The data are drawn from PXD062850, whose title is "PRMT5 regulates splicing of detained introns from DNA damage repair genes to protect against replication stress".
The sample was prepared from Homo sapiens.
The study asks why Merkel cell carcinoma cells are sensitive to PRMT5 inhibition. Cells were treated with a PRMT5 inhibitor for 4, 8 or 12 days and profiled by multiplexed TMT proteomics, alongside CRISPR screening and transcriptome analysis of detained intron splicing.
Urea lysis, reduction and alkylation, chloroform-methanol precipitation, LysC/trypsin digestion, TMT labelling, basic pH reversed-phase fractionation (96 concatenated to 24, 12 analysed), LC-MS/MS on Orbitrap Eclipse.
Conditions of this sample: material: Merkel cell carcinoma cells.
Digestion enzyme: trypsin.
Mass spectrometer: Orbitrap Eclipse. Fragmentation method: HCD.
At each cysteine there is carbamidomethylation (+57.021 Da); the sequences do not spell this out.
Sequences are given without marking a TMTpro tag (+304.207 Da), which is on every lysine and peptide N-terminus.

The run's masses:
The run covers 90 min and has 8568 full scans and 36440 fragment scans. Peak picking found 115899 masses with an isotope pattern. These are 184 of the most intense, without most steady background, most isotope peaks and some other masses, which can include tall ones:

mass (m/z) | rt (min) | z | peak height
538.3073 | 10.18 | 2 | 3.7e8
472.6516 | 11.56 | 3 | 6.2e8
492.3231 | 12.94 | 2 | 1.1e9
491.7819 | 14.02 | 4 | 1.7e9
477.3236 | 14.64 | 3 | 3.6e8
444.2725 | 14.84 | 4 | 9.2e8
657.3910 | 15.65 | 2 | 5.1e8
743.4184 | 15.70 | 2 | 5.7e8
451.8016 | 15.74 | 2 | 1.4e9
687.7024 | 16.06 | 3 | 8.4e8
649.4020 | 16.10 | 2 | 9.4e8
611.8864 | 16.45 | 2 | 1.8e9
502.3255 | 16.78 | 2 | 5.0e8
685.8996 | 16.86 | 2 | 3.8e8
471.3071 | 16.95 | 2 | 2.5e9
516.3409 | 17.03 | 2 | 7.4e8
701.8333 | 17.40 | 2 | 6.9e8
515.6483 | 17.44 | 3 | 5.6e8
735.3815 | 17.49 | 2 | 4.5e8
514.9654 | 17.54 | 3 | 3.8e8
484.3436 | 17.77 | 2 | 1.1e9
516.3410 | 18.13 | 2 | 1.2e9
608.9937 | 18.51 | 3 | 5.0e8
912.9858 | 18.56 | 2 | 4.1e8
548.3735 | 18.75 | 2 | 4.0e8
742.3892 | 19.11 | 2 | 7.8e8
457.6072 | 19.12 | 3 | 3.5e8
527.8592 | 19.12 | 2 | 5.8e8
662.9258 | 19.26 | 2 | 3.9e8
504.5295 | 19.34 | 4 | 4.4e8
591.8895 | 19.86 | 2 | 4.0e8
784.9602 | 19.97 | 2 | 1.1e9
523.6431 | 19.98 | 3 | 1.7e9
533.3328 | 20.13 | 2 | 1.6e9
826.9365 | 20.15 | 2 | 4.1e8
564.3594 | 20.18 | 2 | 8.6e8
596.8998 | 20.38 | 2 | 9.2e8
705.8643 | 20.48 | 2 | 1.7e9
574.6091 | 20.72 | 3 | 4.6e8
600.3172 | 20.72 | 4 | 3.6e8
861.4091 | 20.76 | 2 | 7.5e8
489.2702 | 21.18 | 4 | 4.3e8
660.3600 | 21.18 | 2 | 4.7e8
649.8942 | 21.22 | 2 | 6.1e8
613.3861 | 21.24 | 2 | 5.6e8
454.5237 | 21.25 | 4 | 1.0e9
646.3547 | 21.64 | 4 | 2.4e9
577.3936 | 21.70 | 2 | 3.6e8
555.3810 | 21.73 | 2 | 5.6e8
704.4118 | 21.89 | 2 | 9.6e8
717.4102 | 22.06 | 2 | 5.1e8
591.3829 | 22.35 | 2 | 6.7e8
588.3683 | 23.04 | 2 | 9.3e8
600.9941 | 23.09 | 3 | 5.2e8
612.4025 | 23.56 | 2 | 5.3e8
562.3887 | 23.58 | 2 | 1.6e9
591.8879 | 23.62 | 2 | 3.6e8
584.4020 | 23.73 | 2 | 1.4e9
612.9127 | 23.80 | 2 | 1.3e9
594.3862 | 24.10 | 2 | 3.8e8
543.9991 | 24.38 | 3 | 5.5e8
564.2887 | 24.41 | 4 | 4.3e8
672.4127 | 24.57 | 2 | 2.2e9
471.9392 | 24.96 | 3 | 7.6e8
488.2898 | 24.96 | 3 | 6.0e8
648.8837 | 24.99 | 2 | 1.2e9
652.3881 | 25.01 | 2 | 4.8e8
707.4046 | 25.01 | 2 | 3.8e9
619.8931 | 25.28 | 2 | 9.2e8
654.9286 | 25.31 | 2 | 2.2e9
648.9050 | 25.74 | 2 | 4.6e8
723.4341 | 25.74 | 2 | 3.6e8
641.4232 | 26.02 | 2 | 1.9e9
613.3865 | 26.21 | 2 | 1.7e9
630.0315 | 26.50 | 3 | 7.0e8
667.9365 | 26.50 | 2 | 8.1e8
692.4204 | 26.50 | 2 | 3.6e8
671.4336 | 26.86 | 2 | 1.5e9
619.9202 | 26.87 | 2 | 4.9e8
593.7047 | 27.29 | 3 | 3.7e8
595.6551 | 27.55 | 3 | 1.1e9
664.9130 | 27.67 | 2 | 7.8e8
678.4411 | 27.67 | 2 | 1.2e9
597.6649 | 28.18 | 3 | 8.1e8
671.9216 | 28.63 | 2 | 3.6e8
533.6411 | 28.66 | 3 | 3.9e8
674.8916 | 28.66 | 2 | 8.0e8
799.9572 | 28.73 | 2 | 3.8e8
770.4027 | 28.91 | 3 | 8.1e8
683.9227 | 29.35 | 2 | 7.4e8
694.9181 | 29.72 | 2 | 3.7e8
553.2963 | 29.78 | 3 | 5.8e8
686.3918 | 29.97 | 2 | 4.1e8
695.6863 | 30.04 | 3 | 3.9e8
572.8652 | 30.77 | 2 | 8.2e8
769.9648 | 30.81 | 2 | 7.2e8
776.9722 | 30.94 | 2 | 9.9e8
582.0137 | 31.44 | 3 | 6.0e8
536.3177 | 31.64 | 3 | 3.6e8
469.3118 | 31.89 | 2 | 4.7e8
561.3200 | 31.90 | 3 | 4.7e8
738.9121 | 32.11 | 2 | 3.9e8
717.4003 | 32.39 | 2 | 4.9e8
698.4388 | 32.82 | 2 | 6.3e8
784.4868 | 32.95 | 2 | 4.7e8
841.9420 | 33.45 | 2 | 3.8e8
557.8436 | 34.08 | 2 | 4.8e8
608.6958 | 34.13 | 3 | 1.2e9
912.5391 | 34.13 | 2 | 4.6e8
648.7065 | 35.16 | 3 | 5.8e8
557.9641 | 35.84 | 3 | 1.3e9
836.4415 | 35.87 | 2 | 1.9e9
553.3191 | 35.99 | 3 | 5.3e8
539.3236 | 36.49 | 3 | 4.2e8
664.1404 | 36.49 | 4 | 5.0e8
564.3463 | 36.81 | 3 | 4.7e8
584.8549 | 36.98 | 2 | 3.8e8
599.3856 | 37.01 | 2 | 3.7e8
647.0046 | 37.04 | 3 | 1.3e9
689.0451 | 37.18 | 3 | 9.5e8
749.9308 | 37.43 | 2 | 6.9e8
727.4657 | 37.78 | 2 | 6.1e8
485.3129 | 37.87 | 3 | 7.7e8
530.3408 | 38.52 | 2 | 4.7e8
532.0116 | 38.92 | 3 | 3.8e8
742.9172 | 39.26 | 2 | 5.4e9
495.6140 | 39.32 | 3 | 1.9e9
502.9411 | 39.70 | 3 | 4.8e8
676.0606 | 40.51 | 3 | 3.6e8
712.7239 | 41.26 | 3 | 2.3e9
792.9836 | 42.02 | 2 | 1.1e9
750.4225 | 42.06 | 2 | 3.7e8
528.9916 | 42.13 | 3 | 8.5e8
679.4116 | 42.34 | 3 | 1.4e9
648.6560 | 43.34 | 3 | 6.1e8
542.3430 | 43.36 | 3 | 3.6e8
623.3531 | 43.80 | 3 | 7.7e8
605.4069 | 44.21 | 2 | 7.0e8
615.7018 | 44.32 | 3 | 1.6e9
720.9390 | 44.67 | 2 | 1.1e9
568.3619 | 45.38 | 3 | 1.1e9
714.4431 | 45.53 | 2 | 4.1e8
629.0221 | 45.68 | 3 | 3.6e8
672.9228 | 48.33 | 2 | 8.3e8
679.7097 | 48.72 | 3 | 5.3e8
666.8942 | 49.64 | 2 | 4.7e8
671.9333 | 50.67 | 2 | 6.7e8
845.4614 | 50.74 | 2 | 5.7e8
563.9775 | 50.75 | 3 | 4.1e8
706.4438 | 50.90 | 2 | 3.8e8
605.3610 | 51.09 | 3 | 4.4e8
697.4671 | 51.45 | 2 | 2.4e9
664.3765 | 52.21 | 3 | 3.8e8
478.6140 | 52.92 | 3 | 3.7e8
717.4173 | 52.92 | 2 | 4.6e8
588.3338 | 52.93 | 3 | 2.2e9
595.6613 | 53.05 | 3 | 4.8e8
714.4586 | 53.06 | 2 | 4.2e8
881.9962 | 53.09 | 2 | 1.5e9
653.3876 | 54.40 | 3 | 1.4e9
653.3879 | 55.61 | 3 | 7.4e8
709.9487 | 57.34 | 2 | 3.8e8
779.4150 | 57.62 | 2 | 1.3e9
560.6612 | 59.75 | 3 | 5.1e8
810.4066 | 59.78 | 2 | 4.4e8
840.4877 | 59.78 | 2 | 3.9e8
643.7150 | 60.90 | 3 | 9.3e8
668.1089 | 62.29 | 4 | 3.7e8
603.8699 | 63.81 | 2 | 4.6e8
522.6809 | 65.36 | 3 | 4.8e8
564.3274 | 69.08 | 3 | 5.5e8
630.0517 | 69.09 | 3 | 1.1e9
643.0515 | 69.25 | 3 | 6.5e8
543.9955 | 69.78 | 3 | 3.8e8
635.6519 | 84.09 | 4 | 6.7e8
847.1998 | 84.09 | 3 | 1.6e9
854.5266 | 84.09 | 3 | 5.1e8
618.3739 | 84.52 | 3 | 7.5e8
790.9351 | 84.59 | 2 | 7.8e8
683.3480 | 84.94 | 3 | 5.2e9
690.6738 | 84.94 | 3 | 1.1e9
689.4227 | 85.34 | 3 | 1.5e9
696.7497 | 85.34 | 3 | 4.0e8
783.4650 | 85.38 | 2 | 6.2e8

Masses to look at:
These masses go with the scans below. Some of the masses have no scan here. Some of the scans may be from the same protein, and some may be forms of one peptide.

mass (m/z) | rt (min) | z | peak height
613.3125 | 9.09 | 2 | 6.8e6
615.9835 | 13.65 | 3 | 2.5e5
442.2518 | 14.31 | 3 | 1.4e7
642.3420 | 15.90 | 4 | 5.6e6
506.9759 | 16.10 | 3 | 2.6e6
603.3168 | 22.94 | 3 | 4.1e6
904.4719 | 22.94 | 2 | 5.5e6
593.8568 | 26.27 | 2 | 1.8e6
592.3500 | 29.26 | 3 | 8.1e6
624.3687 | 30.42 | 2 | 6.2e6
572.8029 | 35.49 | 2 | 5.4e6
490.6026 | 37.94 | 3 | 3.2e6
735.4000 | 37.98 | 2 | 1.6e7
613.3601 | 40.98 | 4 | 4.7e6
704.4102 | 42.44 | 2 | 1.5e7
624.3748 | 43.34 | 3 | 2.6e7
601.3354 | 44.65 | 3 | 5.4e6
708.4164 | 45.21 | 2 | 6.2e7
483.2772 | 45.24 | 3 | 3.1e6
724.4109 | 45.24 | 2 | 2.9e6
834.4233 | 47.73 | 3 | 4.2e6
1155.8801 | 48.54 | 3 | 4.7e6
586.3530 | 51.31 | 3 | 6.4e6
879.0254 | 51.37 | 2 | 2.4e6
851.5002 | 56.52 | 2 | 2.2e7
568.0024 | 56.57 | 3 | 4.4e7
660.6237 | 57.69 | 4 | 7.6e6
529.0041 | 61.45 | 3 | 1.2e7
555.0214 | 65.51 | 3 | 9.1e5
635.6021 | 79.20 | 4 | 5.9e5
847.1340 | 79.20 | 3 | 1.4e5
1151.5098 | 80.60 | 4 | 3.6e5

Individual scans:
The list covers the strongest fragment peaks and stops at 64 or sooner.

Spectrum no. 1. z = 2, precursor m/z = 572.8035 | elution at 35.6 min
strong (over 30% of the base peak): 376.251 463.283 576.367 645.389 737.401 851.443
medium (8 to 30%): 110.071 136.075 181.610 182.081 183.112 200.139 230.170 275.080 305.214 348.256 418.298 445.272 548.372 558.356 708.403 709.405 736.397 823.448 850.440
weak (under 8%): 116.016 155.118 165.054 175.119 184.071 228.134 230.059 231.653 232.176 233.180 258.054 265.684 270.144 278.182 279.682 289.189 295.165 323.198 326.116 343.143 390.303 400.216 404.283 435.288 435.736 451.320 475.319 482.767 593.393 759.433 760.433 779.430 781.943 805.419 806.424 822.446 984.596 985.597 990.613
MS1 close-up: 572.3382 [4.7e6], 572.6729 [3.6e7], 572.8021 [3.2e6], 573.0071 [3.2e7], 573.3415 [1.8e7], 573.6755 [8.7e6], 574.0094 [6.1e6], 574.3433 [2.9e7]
Marked peaks:
* 136.075 = immonium Y
* 182.081 = y1+
* 200.139 = int(NL-CO)
* 228.134 = int(NL)
* 275.080 = int(CN)
* 295.165 = y2+
* 305.214 = cleaved tag
* 348.256 = a1+
* 376.251 = b1+
* 435.288 = a2+
* 445.272 = b2-H2O+
* 463.283 = b2+
* 548.372 = a3+
* 558.356 = b3-H2O+
* 576.367 = b3+
* 708.403 = a4+
* 736.397 = b4+
* 822.446 = a5+
* 850.440 = b5+
ID: ASLCNLY - 0.98
From: RNA helicase aquarius (AQR, O60306)

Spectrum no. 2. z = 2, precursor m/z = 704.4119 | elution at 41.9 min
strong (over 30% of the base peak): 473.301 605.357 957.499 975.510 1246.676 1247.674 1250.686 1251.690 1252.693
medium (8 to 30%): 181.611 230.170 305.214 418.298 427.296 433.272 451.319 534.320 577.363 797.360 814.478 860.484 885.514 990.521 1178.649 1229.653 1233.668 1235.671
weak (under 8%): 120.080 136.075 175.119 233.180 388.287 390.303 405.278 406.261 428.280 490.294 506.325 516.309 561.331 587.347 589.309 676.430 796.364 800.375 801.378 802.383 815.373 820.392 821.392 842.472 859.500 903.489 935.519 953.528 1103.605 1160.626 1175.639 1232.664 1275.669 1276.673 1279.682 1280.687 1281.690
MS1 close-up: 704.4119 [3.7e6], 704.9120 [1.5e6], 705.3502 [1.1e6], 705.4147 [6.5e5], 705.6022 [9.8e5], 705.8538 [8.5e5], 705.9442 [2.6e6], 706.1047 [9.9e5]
Marked peaks: none
ID: no peptide assigned

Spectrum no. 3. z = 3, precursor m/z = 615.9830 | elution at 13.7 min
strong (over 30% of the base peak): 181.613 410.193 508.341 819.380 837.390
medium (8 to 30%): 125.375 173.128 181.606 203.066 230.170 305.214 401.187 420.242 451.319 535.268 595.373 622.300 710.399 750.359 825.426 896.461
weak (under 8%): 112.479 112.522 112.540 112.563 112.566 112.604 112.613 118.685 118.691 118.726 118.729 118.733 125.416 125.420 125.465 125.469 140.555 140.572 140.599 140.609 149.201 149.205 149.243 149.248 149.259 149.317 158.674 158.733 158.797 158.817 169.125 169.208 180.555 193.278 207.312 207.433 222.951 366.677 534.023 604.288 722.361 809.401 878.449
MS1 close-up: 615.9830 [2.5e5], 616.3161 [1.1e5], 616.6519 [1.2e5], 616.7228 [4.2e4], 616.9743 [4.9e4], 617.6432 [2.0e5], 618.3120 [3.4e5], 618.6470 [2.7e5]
Marked peaks:
* 305.214 = cleaved tag
* 420.242 = b1+
* 451.319 = y1+
* 508.341 = y2+
* 535.268 = b2+
* 595.373 = y3+
* 604.288 = b3-H2O+
* 622.300 = b3+
* 710.399 = y4+
* 722.361 = a4+
* 750.359 = b4+
* 819.380 = b5-H2O+
* 825.426 = y5+
* 837.390 = b5+
* 878.449 = y6-H2O+
* 896.461 = y6+
ID: DDSQSLADDSGK - 0.99
From: AT-rich interactive domain-containing protein 1B (ARID1B, Q8NFD5)

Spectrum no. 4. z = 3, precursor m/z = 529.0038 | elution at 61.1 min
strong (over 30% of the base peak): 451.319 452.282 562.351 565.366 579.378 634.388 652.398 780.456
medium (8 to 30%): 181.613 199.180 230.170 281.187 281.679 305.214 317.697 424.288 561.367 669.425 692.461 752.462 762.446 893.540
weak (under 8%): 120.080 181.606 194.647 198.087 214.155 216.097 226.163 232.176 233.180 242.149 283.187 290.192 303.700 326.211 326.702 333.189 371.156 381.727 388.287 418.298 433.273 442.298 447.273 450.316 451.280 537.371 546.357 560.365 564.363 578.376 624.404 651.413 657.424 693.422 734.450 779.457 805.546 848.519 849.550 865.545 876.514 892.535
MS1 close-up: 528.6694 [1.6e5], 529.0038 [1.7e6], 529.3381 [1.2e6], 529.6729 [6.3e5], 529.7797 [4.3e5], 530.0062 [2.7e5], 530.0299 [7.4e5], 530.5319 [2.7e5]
Marked peaks:
* 120.080 = immonium F
* 198.087 = int(SQ-H2O)
* 214.155 = int(QL-CO)
* 216.097 = int(SQ)
* 226.163 = y1++
* 242.149 = int(QL)
* 281.679 = y2-NH3++
* 290.192 = y2++
* 305.214 = cleaved tag
* 424.288 = a1+
* 451.319 = y1+
* 452.282 = b1+
* 537.371 = a2+
* 561.367 = y2-H2O+
* 562.351 = y2-NH3+
* 565.366 = b2+
* 579.378 = y2+
* 624.404 = a3+
* 634.388 = b3-H2O+
* 652.398 = b3+
* 692.461 = y3+
* 752.462 = a4+
* 762.446 = b4-H2O+
* 780.456 = b4+
* 805.546 = y4+
* 865.545 = a5+
* 876.514 = b5-NH3+
* 893.540 = b5+
ID: FLSQLIQK - 0.99
From: RNA helicase aquarius (AQR, O60306)

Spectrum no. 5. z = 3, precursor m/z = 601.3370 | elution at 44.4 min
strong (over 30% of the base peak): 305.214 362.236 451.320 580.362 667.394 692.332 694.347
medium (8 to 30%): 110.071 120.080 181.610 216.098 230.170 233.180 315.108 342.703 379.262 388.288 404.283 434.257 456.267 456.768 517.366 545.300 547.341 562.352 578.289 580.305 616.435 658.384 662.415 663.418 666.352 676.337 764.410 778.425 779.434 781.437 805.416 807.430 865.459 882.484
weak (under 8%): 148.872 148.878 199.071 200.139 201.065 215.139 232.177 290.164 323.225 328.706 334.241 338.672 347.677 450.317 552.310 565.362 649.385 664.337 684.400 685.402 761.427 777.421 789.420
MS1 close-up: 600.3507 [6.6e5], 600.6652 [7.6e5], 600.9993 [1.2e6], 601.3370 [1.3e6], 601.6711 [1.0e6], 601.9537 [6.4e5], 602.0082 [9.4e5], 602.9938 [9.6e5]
Marked peaks:
* 215.139 = int(LT)
* 216.098 = int(TN)
* 305.214 = cleaved tag
* 334.241 = a1+
* 362.236 = b1+
* 451.320 = y1+
* 552.310 = a2+
* 562.352 = y2-H2O+
* 580.305 = b2+
* 580.362 = y2+
* 649.385 = y3-H2O+
* 666.352 = a3+
* 667.394 = y3+
* 676.337 = b3-H2O+
* 694.347 = b3+
* 764.410 = y4-NH3+
* 779.434 = a4+
* 781.437 = y4+
* 789.420 = b4-H2O+
* 807.430 = b4+
* 865.459 = y5-NH3+
* 882.484 = y5+
ID: GW(+31.99)NILTNSEK - 0.90
From: NADH-ubiquinone oxidoreductase 75 kDa subunit, mitochondrial (NDUFS1, P28331)

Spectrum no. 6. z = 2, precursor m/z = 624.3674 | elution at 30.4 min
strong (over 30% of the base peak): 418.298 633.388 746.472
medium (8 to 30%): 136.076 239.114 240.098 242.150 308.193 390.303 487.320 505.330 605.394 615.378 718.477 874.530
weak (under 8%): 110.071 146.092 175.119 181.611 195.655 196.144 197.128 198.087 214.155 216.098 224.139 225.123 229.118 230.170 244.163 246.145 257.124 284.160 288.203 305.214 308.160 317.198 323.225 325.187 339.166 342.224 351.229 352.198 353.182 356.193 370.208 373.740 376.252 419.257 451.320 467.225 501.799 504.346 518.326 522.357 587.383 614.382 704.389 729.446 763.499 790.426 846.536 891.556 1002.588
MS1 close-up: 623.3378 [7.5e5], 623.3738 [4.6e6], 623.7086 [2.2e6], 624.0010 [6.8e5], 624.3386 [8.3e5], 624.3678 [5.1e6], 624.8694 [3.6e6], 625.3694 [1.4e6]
Marked peaks:
* 198.087 = int(SQ-H2O)
* 214.155 = int(QI-CO)
* 216.098 = int(SQ)
* 229.118 = y2-NH3+
* 242.150 = int(QI)
* 246.145 = y2+
* 257.124 = int(QQ)
* 305.214 = cleaved tag
* 356.193 = y3-H2O+
* 370.208 = int(QIQ)
* 390.303 = a1+
* 418.298 = b1+
* 487.320 = b2-H2O+
* 505.330 = b2+
* 605.394 = a3+
* 615.378 = b3-H2O+
* 633.388 = b3+
* 718.477 = a4+
* 729.446 = b4-NH3+
* 746.472 = b4+
* 846.536 = a5+
* 874.530 = b5+
* 1002.588 = b6+
ID: ISQIQQLN - 0.99
From: RNA helicase aquarius (AQR, O60306)

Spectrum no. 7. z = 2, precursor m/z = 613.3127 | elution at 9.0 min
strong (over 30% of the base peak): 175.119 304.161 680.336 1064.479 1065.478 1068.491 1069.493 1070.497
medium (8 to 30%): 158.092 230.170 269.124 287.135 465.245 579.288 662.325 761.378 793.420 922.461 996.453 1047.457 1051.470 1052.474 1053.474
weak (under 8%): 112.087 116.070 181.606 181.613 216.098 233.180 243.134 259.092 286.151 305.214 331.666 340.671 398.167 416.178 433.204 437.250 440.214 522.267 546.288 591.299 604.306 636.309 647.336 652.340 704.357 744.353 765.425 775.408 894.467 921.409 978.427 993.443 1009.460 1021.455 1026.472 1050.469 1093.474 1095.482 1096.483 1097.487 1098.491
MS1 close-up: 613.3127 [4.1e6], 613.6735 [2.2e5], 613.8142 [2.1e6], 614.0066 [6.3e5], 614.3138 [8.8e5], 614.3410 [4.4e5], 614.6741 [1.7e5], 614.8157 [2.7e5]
Marked peaks:
* 112.087 = immonium R-NH3
* 158.092 = y1-NH3+
* 175.119 = y1+
* 216.098 = int(GGT)
* 286.151 = y2-H2O+
* 287.135 = y2-NH3+
* 304.161 = y2+
* 305.214 = cleaved tag
* 416.178 = y3-NH3+
* 433.204 = y3+
* 437.250 = a1+
* 465.245 = b1+
* 522.267 = b2+
* 546.288 = y4+
* 579.288 = b3+
* 604.306 = precursor-H2O++
* 647.336 = y5+
* 652.340 = a4+
* 662.325 = b4-H2O+
* 680.336 = b4+
* 704.357 = y6+
* 744.353 = y7-NH3+
* 761.378 = y7+
* 765.425 = a5+
* 775.408 = b5-H2O+
* 793.420 = b5+
* 894.467 = a6+
* 922.461 = b6+
ID: CGGTLEER - 0.99
From: Splicing factor 3A subunit 3 (SF3A3, Q12874)

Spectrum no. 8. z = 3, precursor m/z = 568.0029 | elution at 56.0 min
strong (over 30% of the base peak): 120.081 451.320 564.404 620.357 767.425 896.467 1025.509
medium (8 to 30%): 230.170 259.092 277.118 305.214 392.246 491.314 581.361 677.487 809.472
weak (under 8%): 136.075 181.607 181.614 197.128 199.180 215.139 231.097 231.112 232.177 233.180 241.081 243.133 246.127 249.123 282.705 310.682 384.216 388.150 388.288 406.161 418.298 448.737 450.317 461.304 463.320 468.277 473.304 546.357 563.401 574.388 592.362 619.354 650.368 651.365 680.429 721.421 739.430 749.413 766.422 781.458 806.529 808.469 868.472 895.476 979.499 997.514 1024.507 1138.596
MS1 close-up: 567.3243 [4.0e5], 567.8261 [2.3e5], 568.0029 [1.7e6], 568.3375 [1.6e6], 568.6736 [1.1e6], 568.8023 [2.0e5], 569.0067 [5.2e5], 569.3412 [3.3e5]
Marked peaks:
* 120.081 = immonium F
* 215.139 = int(EL-CO)
* 231.097 = int(EE-CO)
* 241.081 = int(EE-H2O)
* 243.133 = int(EL)
* 249.123 = int(EF-CO)
* 259.092 = int(EE)
* 277.118 = int(EF)
* 282.705 = y2++
* 305.214 = cleaved tag
* 388.150 = int(EFE-H2O)
* 392.246 = b1+
* 406.161 = int(EFE)
* 451.320 = y1+
* 463.320 = a2+
* 473.304 = b2-H2O+
* 491.314 = b2+
* 564.404 = y2+
* 592.362 = a3+
* 620.357 = b3+
* 677.487 = y3+
* 739.430 = a4+
* 749.413 = b4-H2O+
* 767.425 = b4+
* 806.529 = y4+
* 868.472 = a5+
* 896.467 = b5+
* 997.514 = a6+
* 1025.509 = b6+
* 1138.596 = b7+
ID: SVEFEELLK - 0.99
From: Splicing factor 3A subunit 3 (SF3A3, Q12874)

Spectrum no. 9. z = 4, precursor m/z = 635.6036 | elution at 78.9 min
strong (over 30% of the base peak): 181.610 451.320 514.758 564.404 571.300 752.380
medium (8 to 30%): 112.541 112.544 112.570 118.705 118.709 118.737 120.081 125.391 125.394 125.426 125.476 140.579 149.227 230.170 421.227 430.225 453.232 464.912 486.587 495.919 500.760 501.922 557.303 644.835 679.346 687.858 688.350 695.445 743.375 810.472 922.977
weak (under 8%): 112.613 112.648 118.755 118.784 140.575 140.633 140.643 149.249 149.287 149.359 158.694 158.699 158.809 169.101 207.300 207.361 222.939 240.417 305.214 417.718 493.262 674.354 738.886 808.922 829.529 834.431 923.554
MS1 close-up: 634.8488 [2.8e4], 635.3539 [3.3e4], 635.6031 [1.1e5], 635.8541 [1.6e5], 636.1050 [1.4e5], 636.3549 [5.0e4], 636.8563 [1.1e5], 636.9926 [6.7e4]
Marked peaks:
* 120.081 = immonium F
* 305.214 = cleaved tag
* 417.718 = b4++
* 430.225 = b8+++
* 451.320 = y1+
* 501.922 = b10+++
* 514.758 = b6++
* 564.404 = y2+
* 571.300 = b7++
* 644.835 = b8++
* 679.346 = b9-H2O++
* 688.350 = b9++
* 695.445 = y3+
* 743.375 = b10-H2O++
* 752.380 = b10++
* 808.922 = b11++
* 810.472 = y4+
* 834.431 = b4+
* 922.977 = b13++
* 923.554 = y5+
ID: REEDGHLFSQLLDMLK - 0.99
From: RNA helicase aquarius (AQR, O60306)

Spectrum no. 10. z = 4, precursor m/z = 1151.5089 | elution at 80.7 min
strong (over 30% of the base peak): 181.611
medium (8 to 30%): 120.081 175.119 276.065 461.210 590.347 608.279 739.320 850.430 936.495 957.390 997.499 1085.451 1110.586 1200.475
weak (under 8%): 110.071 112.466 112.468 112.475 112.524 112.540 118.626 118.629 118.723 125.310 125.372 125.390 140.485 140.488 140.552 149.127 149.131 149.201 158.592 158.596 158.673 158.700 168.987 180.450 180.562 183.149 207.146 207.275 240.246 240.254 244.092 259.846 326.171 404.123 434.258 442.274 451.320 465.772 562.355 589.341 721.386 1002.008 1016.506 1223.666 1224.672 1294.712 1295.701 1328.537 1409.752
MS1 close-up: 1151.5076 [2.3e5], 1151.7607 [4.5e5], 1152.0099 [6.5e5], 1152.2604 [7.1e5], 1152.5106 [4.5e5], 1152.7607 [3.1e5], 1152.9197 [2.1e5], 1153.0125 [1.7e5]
Marked peaks:
* 110.071 = immonium H
* 120.081 = immonium F
* 175.119 = y1+
* 244.092 = int(GGE)
* 326.171 = int(PLD)
* 404.123 = int(CDQ)
* 434.258 = b1+
* 461.210 = y4+
* 562.355 = a3+
* 590.347 = b3+
* 608.279 = y5+
* 721.386 = b4+
* 739.320 = y6+
* 850.430 = b5+
* 957.390 = y8+
* 997.499 = b6+
* 1085.451 = y9+
* 1110.586 = b7+
* 1200.475 = y10+
* 1223.666 = b8+
* 1224.672 = b8+ iso1
* 1294.712 = b9+
* 1328.537 = y11+
ID: EGVMEFLLANHPLDCPICDQGGECDLQDQSMMFGNDR - 0.90
From: NADH-ubiquinone oxidoreductase 75 kDa subunit, mitochondrial (NDUFS1, P28331)

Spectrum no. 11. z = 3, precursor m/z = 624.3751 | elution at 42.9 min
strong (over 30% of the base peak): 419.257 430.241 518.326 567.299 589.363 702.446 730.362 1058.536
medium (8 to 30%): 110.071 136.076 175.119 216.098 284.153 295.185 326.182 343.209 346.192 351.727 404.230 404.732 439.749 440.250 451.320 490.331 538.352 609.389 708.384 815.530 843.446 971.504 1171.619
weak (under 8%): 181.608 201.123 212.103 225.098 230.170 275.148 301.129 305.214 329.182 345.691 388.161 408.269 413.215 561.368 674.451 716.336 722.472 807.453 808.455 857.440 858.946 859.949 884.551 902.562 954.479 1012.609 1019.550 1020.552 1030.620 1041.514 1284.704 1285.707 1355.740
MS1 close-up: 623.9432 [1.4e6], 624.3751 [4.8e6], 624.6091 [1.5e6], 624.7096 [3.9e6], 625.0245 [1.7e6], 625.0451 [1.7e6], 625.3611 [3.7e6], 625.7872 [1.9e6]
Marked peaks:
* 305.214 = cleaved tag
* 451.320 = y1+
* 538.352 = y2+
* 609.389 = y3+
* 708.384 = b4+
* 722.472 = y4+
* 807.453 = b5+
ID: STSQVAASLLASK - 0.90
From: CDKN2A-interacting protein (CDKN2AIP, Q9NXV6)
Likely also present: NVALLSQLYHSPAR (3+), giving y1+ 175.119, y3+ 343.209, y4+ 430.241, b2+ 518.326, y5+ 567.299, b3+ 589.363, b4+ 702.446, y6+ 730.362, b5+ 815.530, y7+ 843.446, b6+ 902.562, y8+ 971.504, b7+ 1030.620, y9+ 1058.536, y10+ 1171.619, y11+ 1284.704, y12+ 1355.740

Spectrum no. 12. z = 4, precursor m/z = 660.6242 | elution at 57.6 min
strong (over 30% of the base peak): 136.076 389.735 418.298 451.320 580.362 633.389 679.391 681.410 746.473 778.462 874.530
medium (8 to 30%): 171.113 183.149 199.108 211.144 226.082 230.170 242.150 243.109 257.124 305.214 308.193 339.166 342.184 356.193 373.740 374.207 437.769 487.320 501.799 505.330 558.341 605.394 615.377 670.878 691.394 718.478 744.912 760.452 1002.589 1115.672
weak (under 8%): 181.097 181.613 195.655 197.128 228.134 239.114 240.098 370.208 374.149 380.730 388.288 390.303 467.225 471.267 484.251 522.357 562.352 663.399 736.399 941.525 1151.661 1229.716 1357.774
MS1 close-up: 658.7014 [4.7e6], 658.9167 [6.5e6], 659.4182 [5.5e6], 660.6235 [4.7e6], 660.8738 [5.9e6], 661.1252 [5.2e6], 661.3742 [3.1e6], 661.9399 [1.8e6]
Against scan 6, this peptide measures about 1391.75 Da heavier. Recurring here: that scan's b1+, b2+, b3+, b4+, b5+ and b6+.
Marked peaks:
* 136.076 = immonium Y
* 171.113 = int(PT-CO)
* 181.097 = int(PT-H2O)
* 183.149 = int(PL-CO)
* 199.108 = int(PT)
* 211.144 = int(PL)
* 228.134 = int(LN)
* 242.150 = int(QI)
* 243.109 = int(NQ)
* 257.124 = int(QQ)
* 305.214 = cleaved tag
* 342.184 = int(MPL)
* 356.193 = int(QLN)
* 370.208 = int(QIQ)
* 374.149 = int(NQM)
* 374.207 = int(PLY)
* 380.730 = y4-H2O++
* 389.735 = y4++
* 390.303 = a1+
* 418.298 = b1+
* 451.320 = y1+
* 471.267 = y5++
* 484.251 = int(QQLN)
* 487.320 = b2-H2O+
* 505.330 = b2+
* 562.352 = y2-H2O+
* 580.362 = y2+
* 605.394 = a3+
* 615.377 = b3-H2O+
* 633.389 = b3+
* 663.399 = y3-H2O+
* 681.410 = y3+
* 718.478 = a4+
* 746.473 = b4+
* 760.452 = y4-H2O+
* 778.462 = y4+
* 874.530 = b5+
* 941.525 = y5+
* 1002.589 = b6+
* 1115.672 = b7+
* 1151.661 = y7+
* 1229.716 = b8+
* 1357.774 = b9+
ID: ISQIQQLNQMPLYPTEK - 0.99
From: RNA helicase aquarius (AQR, O60306)

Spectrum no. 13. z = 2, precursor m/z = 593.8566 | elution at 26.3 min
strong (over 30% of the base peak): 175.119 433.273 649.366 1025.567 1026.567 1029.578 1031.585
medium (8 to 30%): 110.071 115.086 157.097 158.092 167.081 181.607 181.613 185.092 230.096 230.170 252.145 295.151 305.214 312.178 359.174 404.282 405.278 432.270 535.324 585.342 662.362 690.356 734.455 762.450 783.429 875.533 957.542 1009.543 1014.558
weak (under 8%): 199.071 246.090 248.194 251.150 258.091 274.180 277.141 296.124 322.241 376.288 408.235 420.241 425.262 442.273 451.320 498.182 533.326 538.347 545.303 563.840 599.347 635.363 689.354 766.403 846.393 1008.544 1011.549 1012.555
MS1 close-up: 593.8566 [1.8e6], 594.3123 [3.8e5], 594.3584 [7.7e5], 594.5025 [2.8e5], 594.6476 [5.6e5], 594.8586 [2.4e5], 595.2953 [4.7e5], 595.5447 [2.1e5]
Marked peaks:
* 110.071 = immonium H
* 158.092 = y1-NH3+
* 175.119 = y1+
* 295.151 = y2-NH3+
* 305.214 = cleaved tag
* 312.178 = y2+
* 359.174 = int(MNI)
* 376.288 = a1+
* 404.282 = b1+
* 408.235 = y3-NH3+
* 425.262 = y3+
* 535.324 = b2+
* 538.347 = y4+
* 585.342 = precursor-NH3++
* 635.363 = y5-NH3+
* 649.366 = b3+
* 734.455 = a4+
* 762.450 = b4+
* 766.403 = y6-NH3+
* 783.429 = y6+
* 875.533 = b5+
ID: VMNILHR - 0.99
From: NADH-ubiquinone oxidoreductase 75 kDa subunit, mitochondrial (NDUFS1, P28331)

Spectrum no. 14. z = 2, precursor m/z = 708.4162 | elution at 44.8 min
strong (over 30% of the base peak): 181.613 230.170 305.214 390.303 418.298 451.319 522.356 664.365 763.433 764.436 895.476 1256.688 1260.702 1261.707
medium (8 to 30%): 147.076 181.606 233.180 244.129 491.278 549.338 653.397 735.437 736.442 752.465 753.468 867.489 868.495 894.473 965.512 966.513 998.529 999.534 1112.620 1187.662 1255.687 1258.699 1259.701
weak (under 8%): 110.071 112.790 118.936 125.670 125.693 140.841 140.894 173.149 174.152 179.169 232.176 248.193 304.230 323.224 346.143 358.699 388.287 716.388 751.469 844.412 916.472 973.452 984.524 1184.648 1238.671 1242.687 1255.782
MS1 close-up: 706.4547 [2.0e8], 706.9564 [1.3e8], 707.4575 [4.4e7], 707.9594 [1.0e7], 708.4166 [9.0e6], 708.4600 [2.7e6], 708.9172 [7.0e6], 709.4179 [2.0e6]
Marked peaks:
* 305.214 = cleaved tag
* 346.143 = int(MDV)
* 390.303 = a1+
* 418.298 = b1+
* 451.319 = y1+
* 522.356 = y2+
* 549.338 = b2+
* 653.397 = y3+
* 664.365 = b3+
* 735.437 = y4-NH3+
* 752.465 = y4+
* 763.433 = b4+
* 867.489 = y5+
* 894.473 = b5+
* 965.512 = b6+
* 998.529 = y6+
ID: LMDVMAK - 0.99
From: Splicing factor 3A subunit 3 (SF3A3, Q12874)

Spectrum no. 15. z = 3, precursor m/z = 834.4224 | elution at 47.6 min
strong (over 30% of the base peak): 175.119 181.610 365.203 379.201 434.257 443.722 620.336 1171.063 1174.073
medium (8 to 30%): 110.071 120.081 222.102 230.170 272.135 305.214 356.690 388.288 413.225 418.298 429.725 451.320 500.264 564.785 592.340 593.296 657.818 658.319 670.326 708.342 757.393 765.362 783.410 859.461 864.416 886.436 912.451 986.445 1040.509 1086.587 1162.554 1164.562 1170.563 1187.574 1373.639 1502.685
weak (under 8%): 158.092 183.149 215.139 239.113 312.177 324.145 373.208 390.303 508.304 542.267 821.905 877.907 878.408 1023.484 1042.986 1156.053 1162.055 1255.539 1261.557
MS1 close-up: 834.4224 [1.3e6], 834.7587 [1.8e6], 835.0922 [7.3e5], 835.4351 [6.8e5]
Marked peaks:
* 158.092 = y1-NH3+
* 175.119 = y1+
* 272.135 = y2-NH3+
* 305.214 = cleaved tag
* 390.303 = a1+
* 418.298 = b1+
* 859.461 = y8+
* 877.907 = y16++
* 878.408 = y16++ iso1
* 1086.587 = y10+
ID: LLSEGVCTNDNIPSVSSINR plus a sodium ion in place of a proton (+21.982 Da), site not determined - 0.40
From: Paired box protein Pax-6 (PAX6, P26367), if the peptide is right

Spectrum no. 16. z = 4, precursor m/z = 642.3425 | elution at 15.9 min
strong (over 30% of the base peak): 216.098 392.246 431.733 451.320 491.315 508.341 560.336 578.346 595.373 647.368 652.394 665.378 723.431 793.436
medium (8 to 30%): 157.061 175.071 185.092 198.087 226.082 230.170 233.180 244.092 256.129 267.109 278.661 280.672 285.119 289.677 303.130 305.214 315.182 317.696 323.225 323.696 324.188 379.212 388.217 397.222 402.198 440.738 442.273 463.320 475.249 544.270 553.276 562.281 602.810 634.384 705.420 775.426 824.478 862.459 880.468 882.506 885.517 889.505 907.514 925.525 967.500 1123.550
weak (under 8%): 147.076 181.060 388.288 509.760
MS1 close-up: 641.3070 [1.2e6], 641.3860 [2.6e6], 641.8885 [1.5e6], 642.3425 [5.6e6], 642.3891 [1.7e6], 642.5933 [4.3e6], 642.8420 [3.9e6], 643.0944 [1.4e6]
Marked peaks:
* 147.076 = int(SS-CO)
* 157.061 = int(SS-H2O)
* 175.071 = int(SS)
* 198.087 = int(SQ-H2O)
* 216.098 = int(SQ)
* 285.119 = int(SSQ-H2O)
* 289.677 = y3-NH3++
* 303.130 = int(SSQ)
* 305.214 = cleaved tag
* 317.696 = y4-H2O++
* 392.246 = b1+
* 402.198 = int(VSSQ)
* 451.320 = y1+
* 463.320 = a2+
* 491.315 = b2+
* 508.341 = y2+
* 560.336 = b3-H2O+
* 578.346 = b3+
* 595.373 = y3+
* 634.384 = y4-H2O+
* 647.368 = b4-H2O+
* 652.394 = y4+
* 665.378 = b4+
* 705.420 = y5-H2O+
* 723.431 = y5+
* 775.426 = b5-H2O+
* 793.436 = b5+
* 824.478 = y6+
* 862.459 = b6-H2O+
* 880.468 = b6+
* 907.514 = y7-H2O+
* 925.525 = y7+
* 967.500 = b7+
* 1123.550 = b9-H2O+
ID: SVSSQSSSSVSSQVTTAGSGK - 0.99
From: CDKN2A-interacting protein (CDKN2AIP, Q9NXV6)

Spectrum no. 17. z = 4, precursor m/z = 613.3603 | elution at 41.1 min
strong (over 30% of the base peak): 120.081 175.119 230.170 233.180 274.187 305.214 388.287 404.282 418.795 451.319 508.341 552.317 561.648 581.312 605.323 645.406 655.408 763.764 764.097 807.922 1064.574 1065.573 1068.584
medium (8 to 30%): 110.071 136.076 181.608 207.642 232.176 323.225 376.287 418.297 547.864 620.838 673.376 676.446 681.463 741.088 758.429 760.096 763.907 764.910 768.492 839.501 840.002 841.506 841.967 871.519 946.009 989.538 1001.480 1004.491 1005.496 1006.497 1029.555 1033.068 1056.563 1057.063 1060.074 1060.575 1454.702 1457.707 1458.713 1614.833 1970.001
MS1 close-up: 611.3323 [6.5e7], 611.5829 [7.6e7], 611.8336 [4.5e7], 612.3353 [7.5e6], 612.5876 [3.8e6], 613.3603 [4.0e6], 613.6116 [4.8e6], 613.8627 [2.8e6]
Marked peaks:
* 120.081 = immonium F
* 305.214 = cleaved tag
* 376.287 = a1+
* 404.282 = b1+
* 418.795 = b2++
* 451.319 = y1+
* 508.341 = y2+
* 581.312 = y7++
* 645.406 = b6++
* 655.408 = y3+
* 768.492 = y4+
* 807.922 = y11++
* 841.967 = b9++
* 1614.833 = y11+
ID: VKPLQDQNELFGK and a sodium ion in place of a proton (+21.982 Da), position not fixed by the fragments - 0.90
From: Splicing factor 3A subunit 3 (SF3A3, Q12874)

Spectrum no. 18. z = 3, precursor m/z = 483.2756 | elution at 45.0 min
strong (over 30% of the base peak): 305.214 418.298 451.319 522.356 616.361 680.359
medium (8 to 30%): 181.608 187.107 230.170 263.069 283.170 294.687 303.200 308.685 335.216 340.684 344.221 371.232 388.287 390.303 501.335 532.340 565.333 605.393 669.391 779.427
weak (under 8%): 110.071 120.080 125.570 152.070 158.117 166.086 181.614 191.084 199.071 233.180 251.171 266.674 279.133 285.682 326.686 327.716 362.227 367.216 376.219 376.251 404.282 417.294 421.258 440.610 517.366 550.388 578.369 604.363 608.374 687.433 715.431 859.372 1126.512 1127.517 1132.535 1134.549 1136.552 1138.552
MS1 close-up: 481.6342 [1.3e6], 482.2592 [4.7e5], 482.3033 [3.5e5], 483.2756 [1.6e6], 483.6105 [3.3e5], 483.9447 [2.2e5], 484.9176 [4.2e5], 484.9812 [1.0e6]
Relative to scan 14, the neutral mass is about 31.99 Da heavier. Shared peaks include scan 14's b1+, y1+ and y2+.
Marked peaks:
* 263.069 = int(M(+15.99)D)
* 305.214 = cleaved tag
* 326.686 = y3-NH3++
* 376.219 = y4-NH3++
* 390.303 = a1+
* 418.298 = b1+
* 451.319 = y1+
* 501.335 = b2-CH4SO+
* 522.356 = y2+
* 565.333 = b2+
* 605.393 = y3-CH4SO+
* 616.361 = b3-CH4SO+
* 669.391 = y3+
* 680.359 = b3+
* 715.431 = b4-CH4SO+
* 779.427 = b4+
ID: LM(+15.99)DVM(+15.99)AK - 0.99
From: Splicing factor 3A subunit 3 (SF3A3, Q12874)

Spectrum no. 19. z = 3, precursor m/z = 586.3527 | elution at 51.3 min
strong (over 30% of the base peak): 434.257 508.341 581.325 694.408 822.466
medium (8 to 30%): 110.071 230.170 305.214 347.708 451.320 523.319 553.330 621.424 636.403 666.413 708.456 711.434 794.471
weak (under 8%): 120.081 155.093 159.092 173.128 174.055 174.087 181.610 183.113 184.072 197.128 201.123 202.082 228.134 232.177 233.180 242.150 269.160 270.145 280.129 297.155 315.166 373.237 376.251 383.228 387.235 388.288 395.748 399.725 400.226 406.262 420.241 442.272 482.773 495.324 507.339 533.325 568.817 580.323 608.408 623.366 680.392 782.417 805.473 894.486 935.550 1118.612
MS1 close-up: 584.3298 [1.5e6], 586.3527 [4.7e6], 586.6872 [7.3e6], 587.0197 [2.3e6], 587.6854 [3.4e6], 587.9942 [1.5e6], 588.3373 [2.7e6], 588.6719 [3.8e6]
Marked peaks:
* 120.081 = immonium F
* 173.128 = int(SL-CO)
* 174.087 = int(NS-CO)
* 183.113 = int(SL-H2O)
* 184.072 = int(NS-H2O)
* 201.123 = int(SL)
* 202.082 = int(NS)
* 228.134 = int(IN)
* 242.150 = int(LQ)
* 297.155 = int(INS-H2O)
* 305.214 = cleaved tag
* 315.166 = int(INS)
* 406.262 = a1+
* 434.257 = b1+
* 451.320 = y1+
* 508.341 = y2+
* 523.319 = y7-H2O++
* 553.330 = a2+
* 581.325 = b2+
* 621.424 = y3+
* 666.413 = a3+
* 694.408 = b3+
* 708.456 = y4+
* 794.471 = a4+
* 805.473 = y5-NH3+
* 822.466 = b4+
* 935.550 = b5+
* 1118.612 = b7-H2O+
ID: EFLQINSLGK - 0.99
From: Glutathione S-transferase theta-2B (GSTT2B, P0CG30) (or a close relative)

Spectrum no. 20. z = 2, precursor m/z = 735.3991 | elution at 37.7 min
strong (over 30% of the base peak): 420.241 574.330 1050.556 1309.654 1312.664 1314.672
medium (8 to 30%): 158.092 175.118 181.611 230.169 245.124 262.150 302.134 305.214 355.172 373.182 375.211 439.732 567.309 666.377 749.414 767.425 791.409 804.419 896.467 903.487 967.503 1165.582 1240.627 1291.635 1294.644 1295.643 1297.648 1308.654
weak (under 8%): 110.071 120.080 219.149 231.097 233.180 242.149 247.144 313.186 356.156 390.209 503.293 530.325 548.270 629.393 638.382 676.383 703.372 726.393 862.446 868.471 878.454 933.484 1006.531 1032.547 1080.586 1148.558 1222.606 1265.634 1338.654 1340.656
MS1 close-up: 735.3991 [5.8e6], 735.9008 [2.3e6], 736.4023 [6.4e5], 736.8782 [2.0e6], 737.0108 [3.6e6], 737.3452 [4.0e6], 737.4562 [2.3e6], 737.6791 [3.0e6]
Marked peaks:
* 120.080 = immonium F
* 158.092 = y1-NH3+
* 175.118 = y1+
* 219.149 = int(FV-CO)
* 231.097 = int(TE)
* 242.149 = int(LQ)
* 245.124 = y2-NH3+
* 247.144 = int(FV)
* 262.150 = y2+
* 302.134 = int(TEA)
* 305.214 = cleaved tag
* 313.186 = int(ALQ)
* 373.182 = y3-NH3+
* 390.209 = y3+
* 420.241 = b1+
* 503.293 = y4+
* 567.309 = b2+
* 574.330 = y5+
* 638.382 = a3+
* 666.377 = b3+
* 703.372 = y6+
* 726.393 = precursor-H2O++
* 749.414 = b4-H2O+
* 767.425 = b4+
* 804.419 = y7+
* 868.471 = a5+
* 878.454 = b5-H2O+
* 896.467 = b5+
* 903.487 = y8+
* 967.503 = b6+
* 1032.547 = y9-H2O+
* 1050.556 = y9+
* 1080.586 = b7+
ID: DFVTEALQSR - 0.99
From: Phosphomevalonate kinase (PMVK, Q15126)

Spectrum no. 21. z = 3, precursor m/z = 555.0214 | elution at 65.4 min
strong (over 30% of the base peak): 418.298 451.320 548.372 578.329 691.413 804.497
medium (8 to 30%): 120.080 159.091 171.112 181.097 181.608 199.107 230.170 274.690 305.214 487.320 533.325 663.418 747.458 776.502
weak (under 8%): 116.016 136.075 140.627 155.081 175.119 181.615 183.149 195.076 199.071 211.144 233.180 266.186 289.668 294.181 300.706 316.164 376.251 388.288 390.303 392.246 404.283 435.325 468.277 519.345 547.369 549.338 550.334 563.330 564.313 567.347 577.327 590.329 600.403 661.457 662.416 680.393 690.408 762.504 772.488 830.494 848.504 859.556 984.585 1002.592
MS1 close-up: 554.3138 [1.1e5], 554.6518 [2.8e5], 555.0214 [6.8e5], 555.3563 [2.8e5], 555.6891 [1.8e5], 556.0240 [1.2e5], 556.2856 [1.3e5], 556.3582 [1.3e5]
Marked peaks:
* 171.112 = int(PT-CO)
* 181.097 = int(PT-H2O)
* 183.149 = int(LP-CO)
* 199.107 = int(PT)
* 211.144 = int(LP)
* 274.690 = y2++
* 305.214 = cleaved tag
* 390.303 = a1+
* 418.298 = b1+
* 451.320 = y1+
* 548.372 = y2+
* 550.334 = a2+
* 578.329 = b2+
* 661.457 = y3+
* 663.418 = a3+
* 691.413 = b3+
* 762.504 = y4+
* 776.502 = a4+
* 804.497 = b4+
* 859.556 = y5+
* 984.585 = b6-H2O+
* 1002.592 = b6+
ID: LCLLPTLPK - 0.99
From: RNA helicase aquarius (AQR, O60306)

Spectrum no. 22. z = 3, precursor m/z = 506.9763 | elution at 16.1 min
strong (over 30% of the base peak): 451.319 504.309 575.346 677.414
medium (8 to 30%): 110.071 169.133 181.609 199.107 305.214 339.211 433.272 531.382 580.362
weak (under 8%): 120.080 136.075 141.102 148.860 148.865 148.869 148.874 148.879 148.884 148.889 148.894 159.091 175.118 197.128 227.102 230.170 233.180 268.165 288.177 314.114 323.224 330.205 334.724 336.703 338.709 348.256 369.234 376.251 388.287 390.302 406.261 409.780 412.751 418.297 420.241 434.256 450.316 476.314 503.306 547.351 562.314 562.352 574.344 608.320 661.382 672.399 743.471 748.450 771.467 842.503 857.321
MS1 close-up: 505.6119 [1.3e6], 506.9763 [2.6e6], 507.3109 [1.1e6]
Marked peaks:
* 169.133 = int(PV-CO)
* 197.128 = int(PV)
* 199.107 = int(PE-CO)
* 227.102 = int(PE)
* 268.165 = int(APV)
* 305.214 = cleaved tag
* 330.205 = y3-H2O++
* 339.211 = y3++
* 348.256 = a1+
* 376.251 = b1+
* 433.272 = b2+
* 451.319 = y1+
* 476.314 = a3+
* 504.309 = b3+
* 547.351 = a4+
* 562.352 = y2-H2O+
* 575.346 = b4+
* 580.362 = y2+
* 672.399 = b5+
* 677.414 = y3+
* 743.471 = a6+
* 748.450 = y4+
* 771.467 = b6+
* 842.503 = b7+
ID: AGAAPVAPEK - 0.99
From: Rho guanine nucleotide exchange factor 2 (ARHGEF2, Q92974)

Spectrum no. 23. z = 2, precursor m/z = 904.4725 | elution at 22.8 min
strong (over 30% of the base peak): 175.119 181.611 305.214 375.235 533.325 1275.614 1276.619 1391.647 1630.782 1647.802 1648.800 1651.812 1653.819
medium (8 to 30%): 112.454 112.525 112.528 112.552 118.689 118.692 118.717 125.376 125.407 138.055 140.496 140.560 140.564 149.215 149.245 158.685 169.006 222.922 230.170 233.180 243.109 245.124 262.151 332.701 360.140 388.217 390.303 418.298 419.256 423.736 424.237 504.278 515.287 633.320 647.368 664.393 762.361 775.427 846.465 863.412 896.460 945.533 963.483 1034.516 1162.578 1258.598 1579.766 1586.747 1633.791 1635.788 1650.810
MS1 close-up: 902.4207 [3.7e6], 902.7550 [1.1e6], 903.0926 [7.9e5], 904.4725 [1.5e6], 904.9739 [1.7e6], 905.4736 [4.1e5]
Marked peaks:
* 175.119 = y1+
* 245.124 = y2-NH3+
* 262.151 = y2+
* 305.214 = cleaved tag
* 360.140 = int(TEE)
* 375.235 = y3+
* 390.303 = a1+
* 418.298 = b1+
* 504.278 = y4+
* 533.325 = b2+
* 633.320 = y5+
* 647.368 = b3+
* 762.361 = y6+
* 775.427 = b4+
* 846.465 = b5+
* 863.412 = y7+
* 945.533 = b6+
* 1258.598 = y11-NH3+
* 1275.614 = y11+
ID: LDNQAVTEEELSR - 0.99
From: Cilia- and flagella-associated protein 410 (CFAP410, O43822)

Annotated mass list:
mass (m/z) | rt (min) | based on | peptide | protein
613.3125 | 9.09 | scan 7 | CGGTLEER | SF3A3
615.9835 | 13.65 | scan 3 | DDSQSLADDSGK | ARID1B
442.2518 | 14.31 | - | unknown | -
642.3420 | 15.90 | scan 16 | SVSSQSSSSVSSQVTTAGSGK | CDKN2AIP
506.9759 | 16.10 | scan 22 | AGAAPVAPEK | ARHGEF2
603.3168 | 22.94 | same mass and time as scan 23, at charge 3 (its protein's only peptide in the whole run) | LDNQAVTEEELSR | CFAP410 (rests on one peptide)
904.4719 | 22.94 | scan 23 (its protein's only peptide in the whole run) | LDNQAVTEEELSR | CFAP410 (rests on one peptide)
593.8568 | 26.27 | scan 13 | VMNILHR | NDUFS1
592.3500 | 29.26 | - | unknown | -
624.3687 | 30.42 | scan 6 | ISQIQQLN | AQR
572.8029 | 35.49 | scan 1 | ASLCNLY | AQR
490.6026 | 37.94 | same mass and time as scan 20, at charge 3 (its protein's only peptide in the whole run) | DFVTEALQSR | PMVK (rests on one peptide)
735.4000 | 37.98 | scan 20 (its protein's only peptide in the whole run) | DFVTEALQSR | PMVK (rests on one peptide)
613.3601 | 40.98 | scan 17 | VKPLQDQNELFGK and a sodium ion in place of a proton (+21.982 Da), position not fixed by the fragments | SF3A3
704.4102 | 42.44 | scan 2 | unknown | -
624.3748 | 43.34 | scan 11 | STSQVAASLLASK | CDKN2AIP
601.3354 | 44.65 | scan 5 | GW(+31.99)NILTNSEK | NDUFS1
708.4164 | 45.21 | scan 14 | LMDVMAK | SF3A3
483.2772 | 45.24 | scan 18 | LM(+15.99)DVM(+15.99)AK | SF3A3
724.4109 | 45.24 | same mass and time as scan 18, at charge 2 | LM(+15.99)DVM(+15.99)AK | SF3A3
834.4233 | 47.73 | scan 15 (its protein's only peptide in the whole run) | LLSEGVCTNDNIPSVSSINR, carrying a sodium ion in place of a proton (+21.982 Da) at an undetermined site (only a guess) | PAX6, if the peptide is right (rests on one peptide)
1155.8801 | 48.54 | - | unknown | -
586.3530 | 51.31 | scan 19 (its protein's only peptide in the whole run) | EFLQINSLGK | GSTT2B (or a close relative) (rests on one peptide)
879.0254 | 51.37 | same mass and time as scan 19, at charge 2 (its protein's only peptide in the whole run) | EFLQINSLGK | GSTT2B (or a close relative) (rests on one peptide)
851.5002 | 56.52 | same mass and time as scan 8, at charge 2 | SVEFEELLK | SF3A3
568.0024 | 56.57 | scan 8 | SVEFEELLK | SF3A3
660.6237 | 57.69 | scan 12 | ISQIQQLNQMPLYPTEK | AQR
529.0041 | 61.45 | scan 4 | FLSQLIQK | AQR
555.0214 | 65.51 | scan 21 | LCLLPTLPK | AQR
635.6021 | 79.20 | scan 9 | REEDGHLFSQLLDMLK | AQR
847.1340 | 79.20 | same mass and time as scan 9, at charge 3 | REEDGHLFSQLLDMLK | AQR
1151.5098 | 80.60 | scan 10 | EGVMEFLLANHPLDCPICDQGGECDLQDQSMMFGNDR | NDUFS1

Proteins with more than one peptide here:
- Scans 1, 4, 6, 9, 12 and 21: 6 peptides of RNA helicase aquarius (AQR, O60306). These scans cover residues 221-228, 291-306, 384-392, 415-431 and 1141-1147 of its 1485 residues.
- Scans 5, 10 and 13: 3 peptides of NADH-ubiquinone oxidoreductase 75 kDa subunit, mitochondrial (NDUFS1, P28331). These scans cover residues 99-108, 114-150 and 512-518 of its 727 residues.
- Scans 7, 8, 14, 17 and 18: 4 peptides of Splicing factor 3A subunit 3 (SF3A3, Q12874). These scans cover residues 18-24, 107-115, 200-212 and 274-281 of its 501 residues.
- Scans 11 and 16: 2 peptides of CDKN2A-interacting protein (CDKN2AIP, Q9NXV6). These scans cover residues 209-229 and 362-374 of its 580 residues.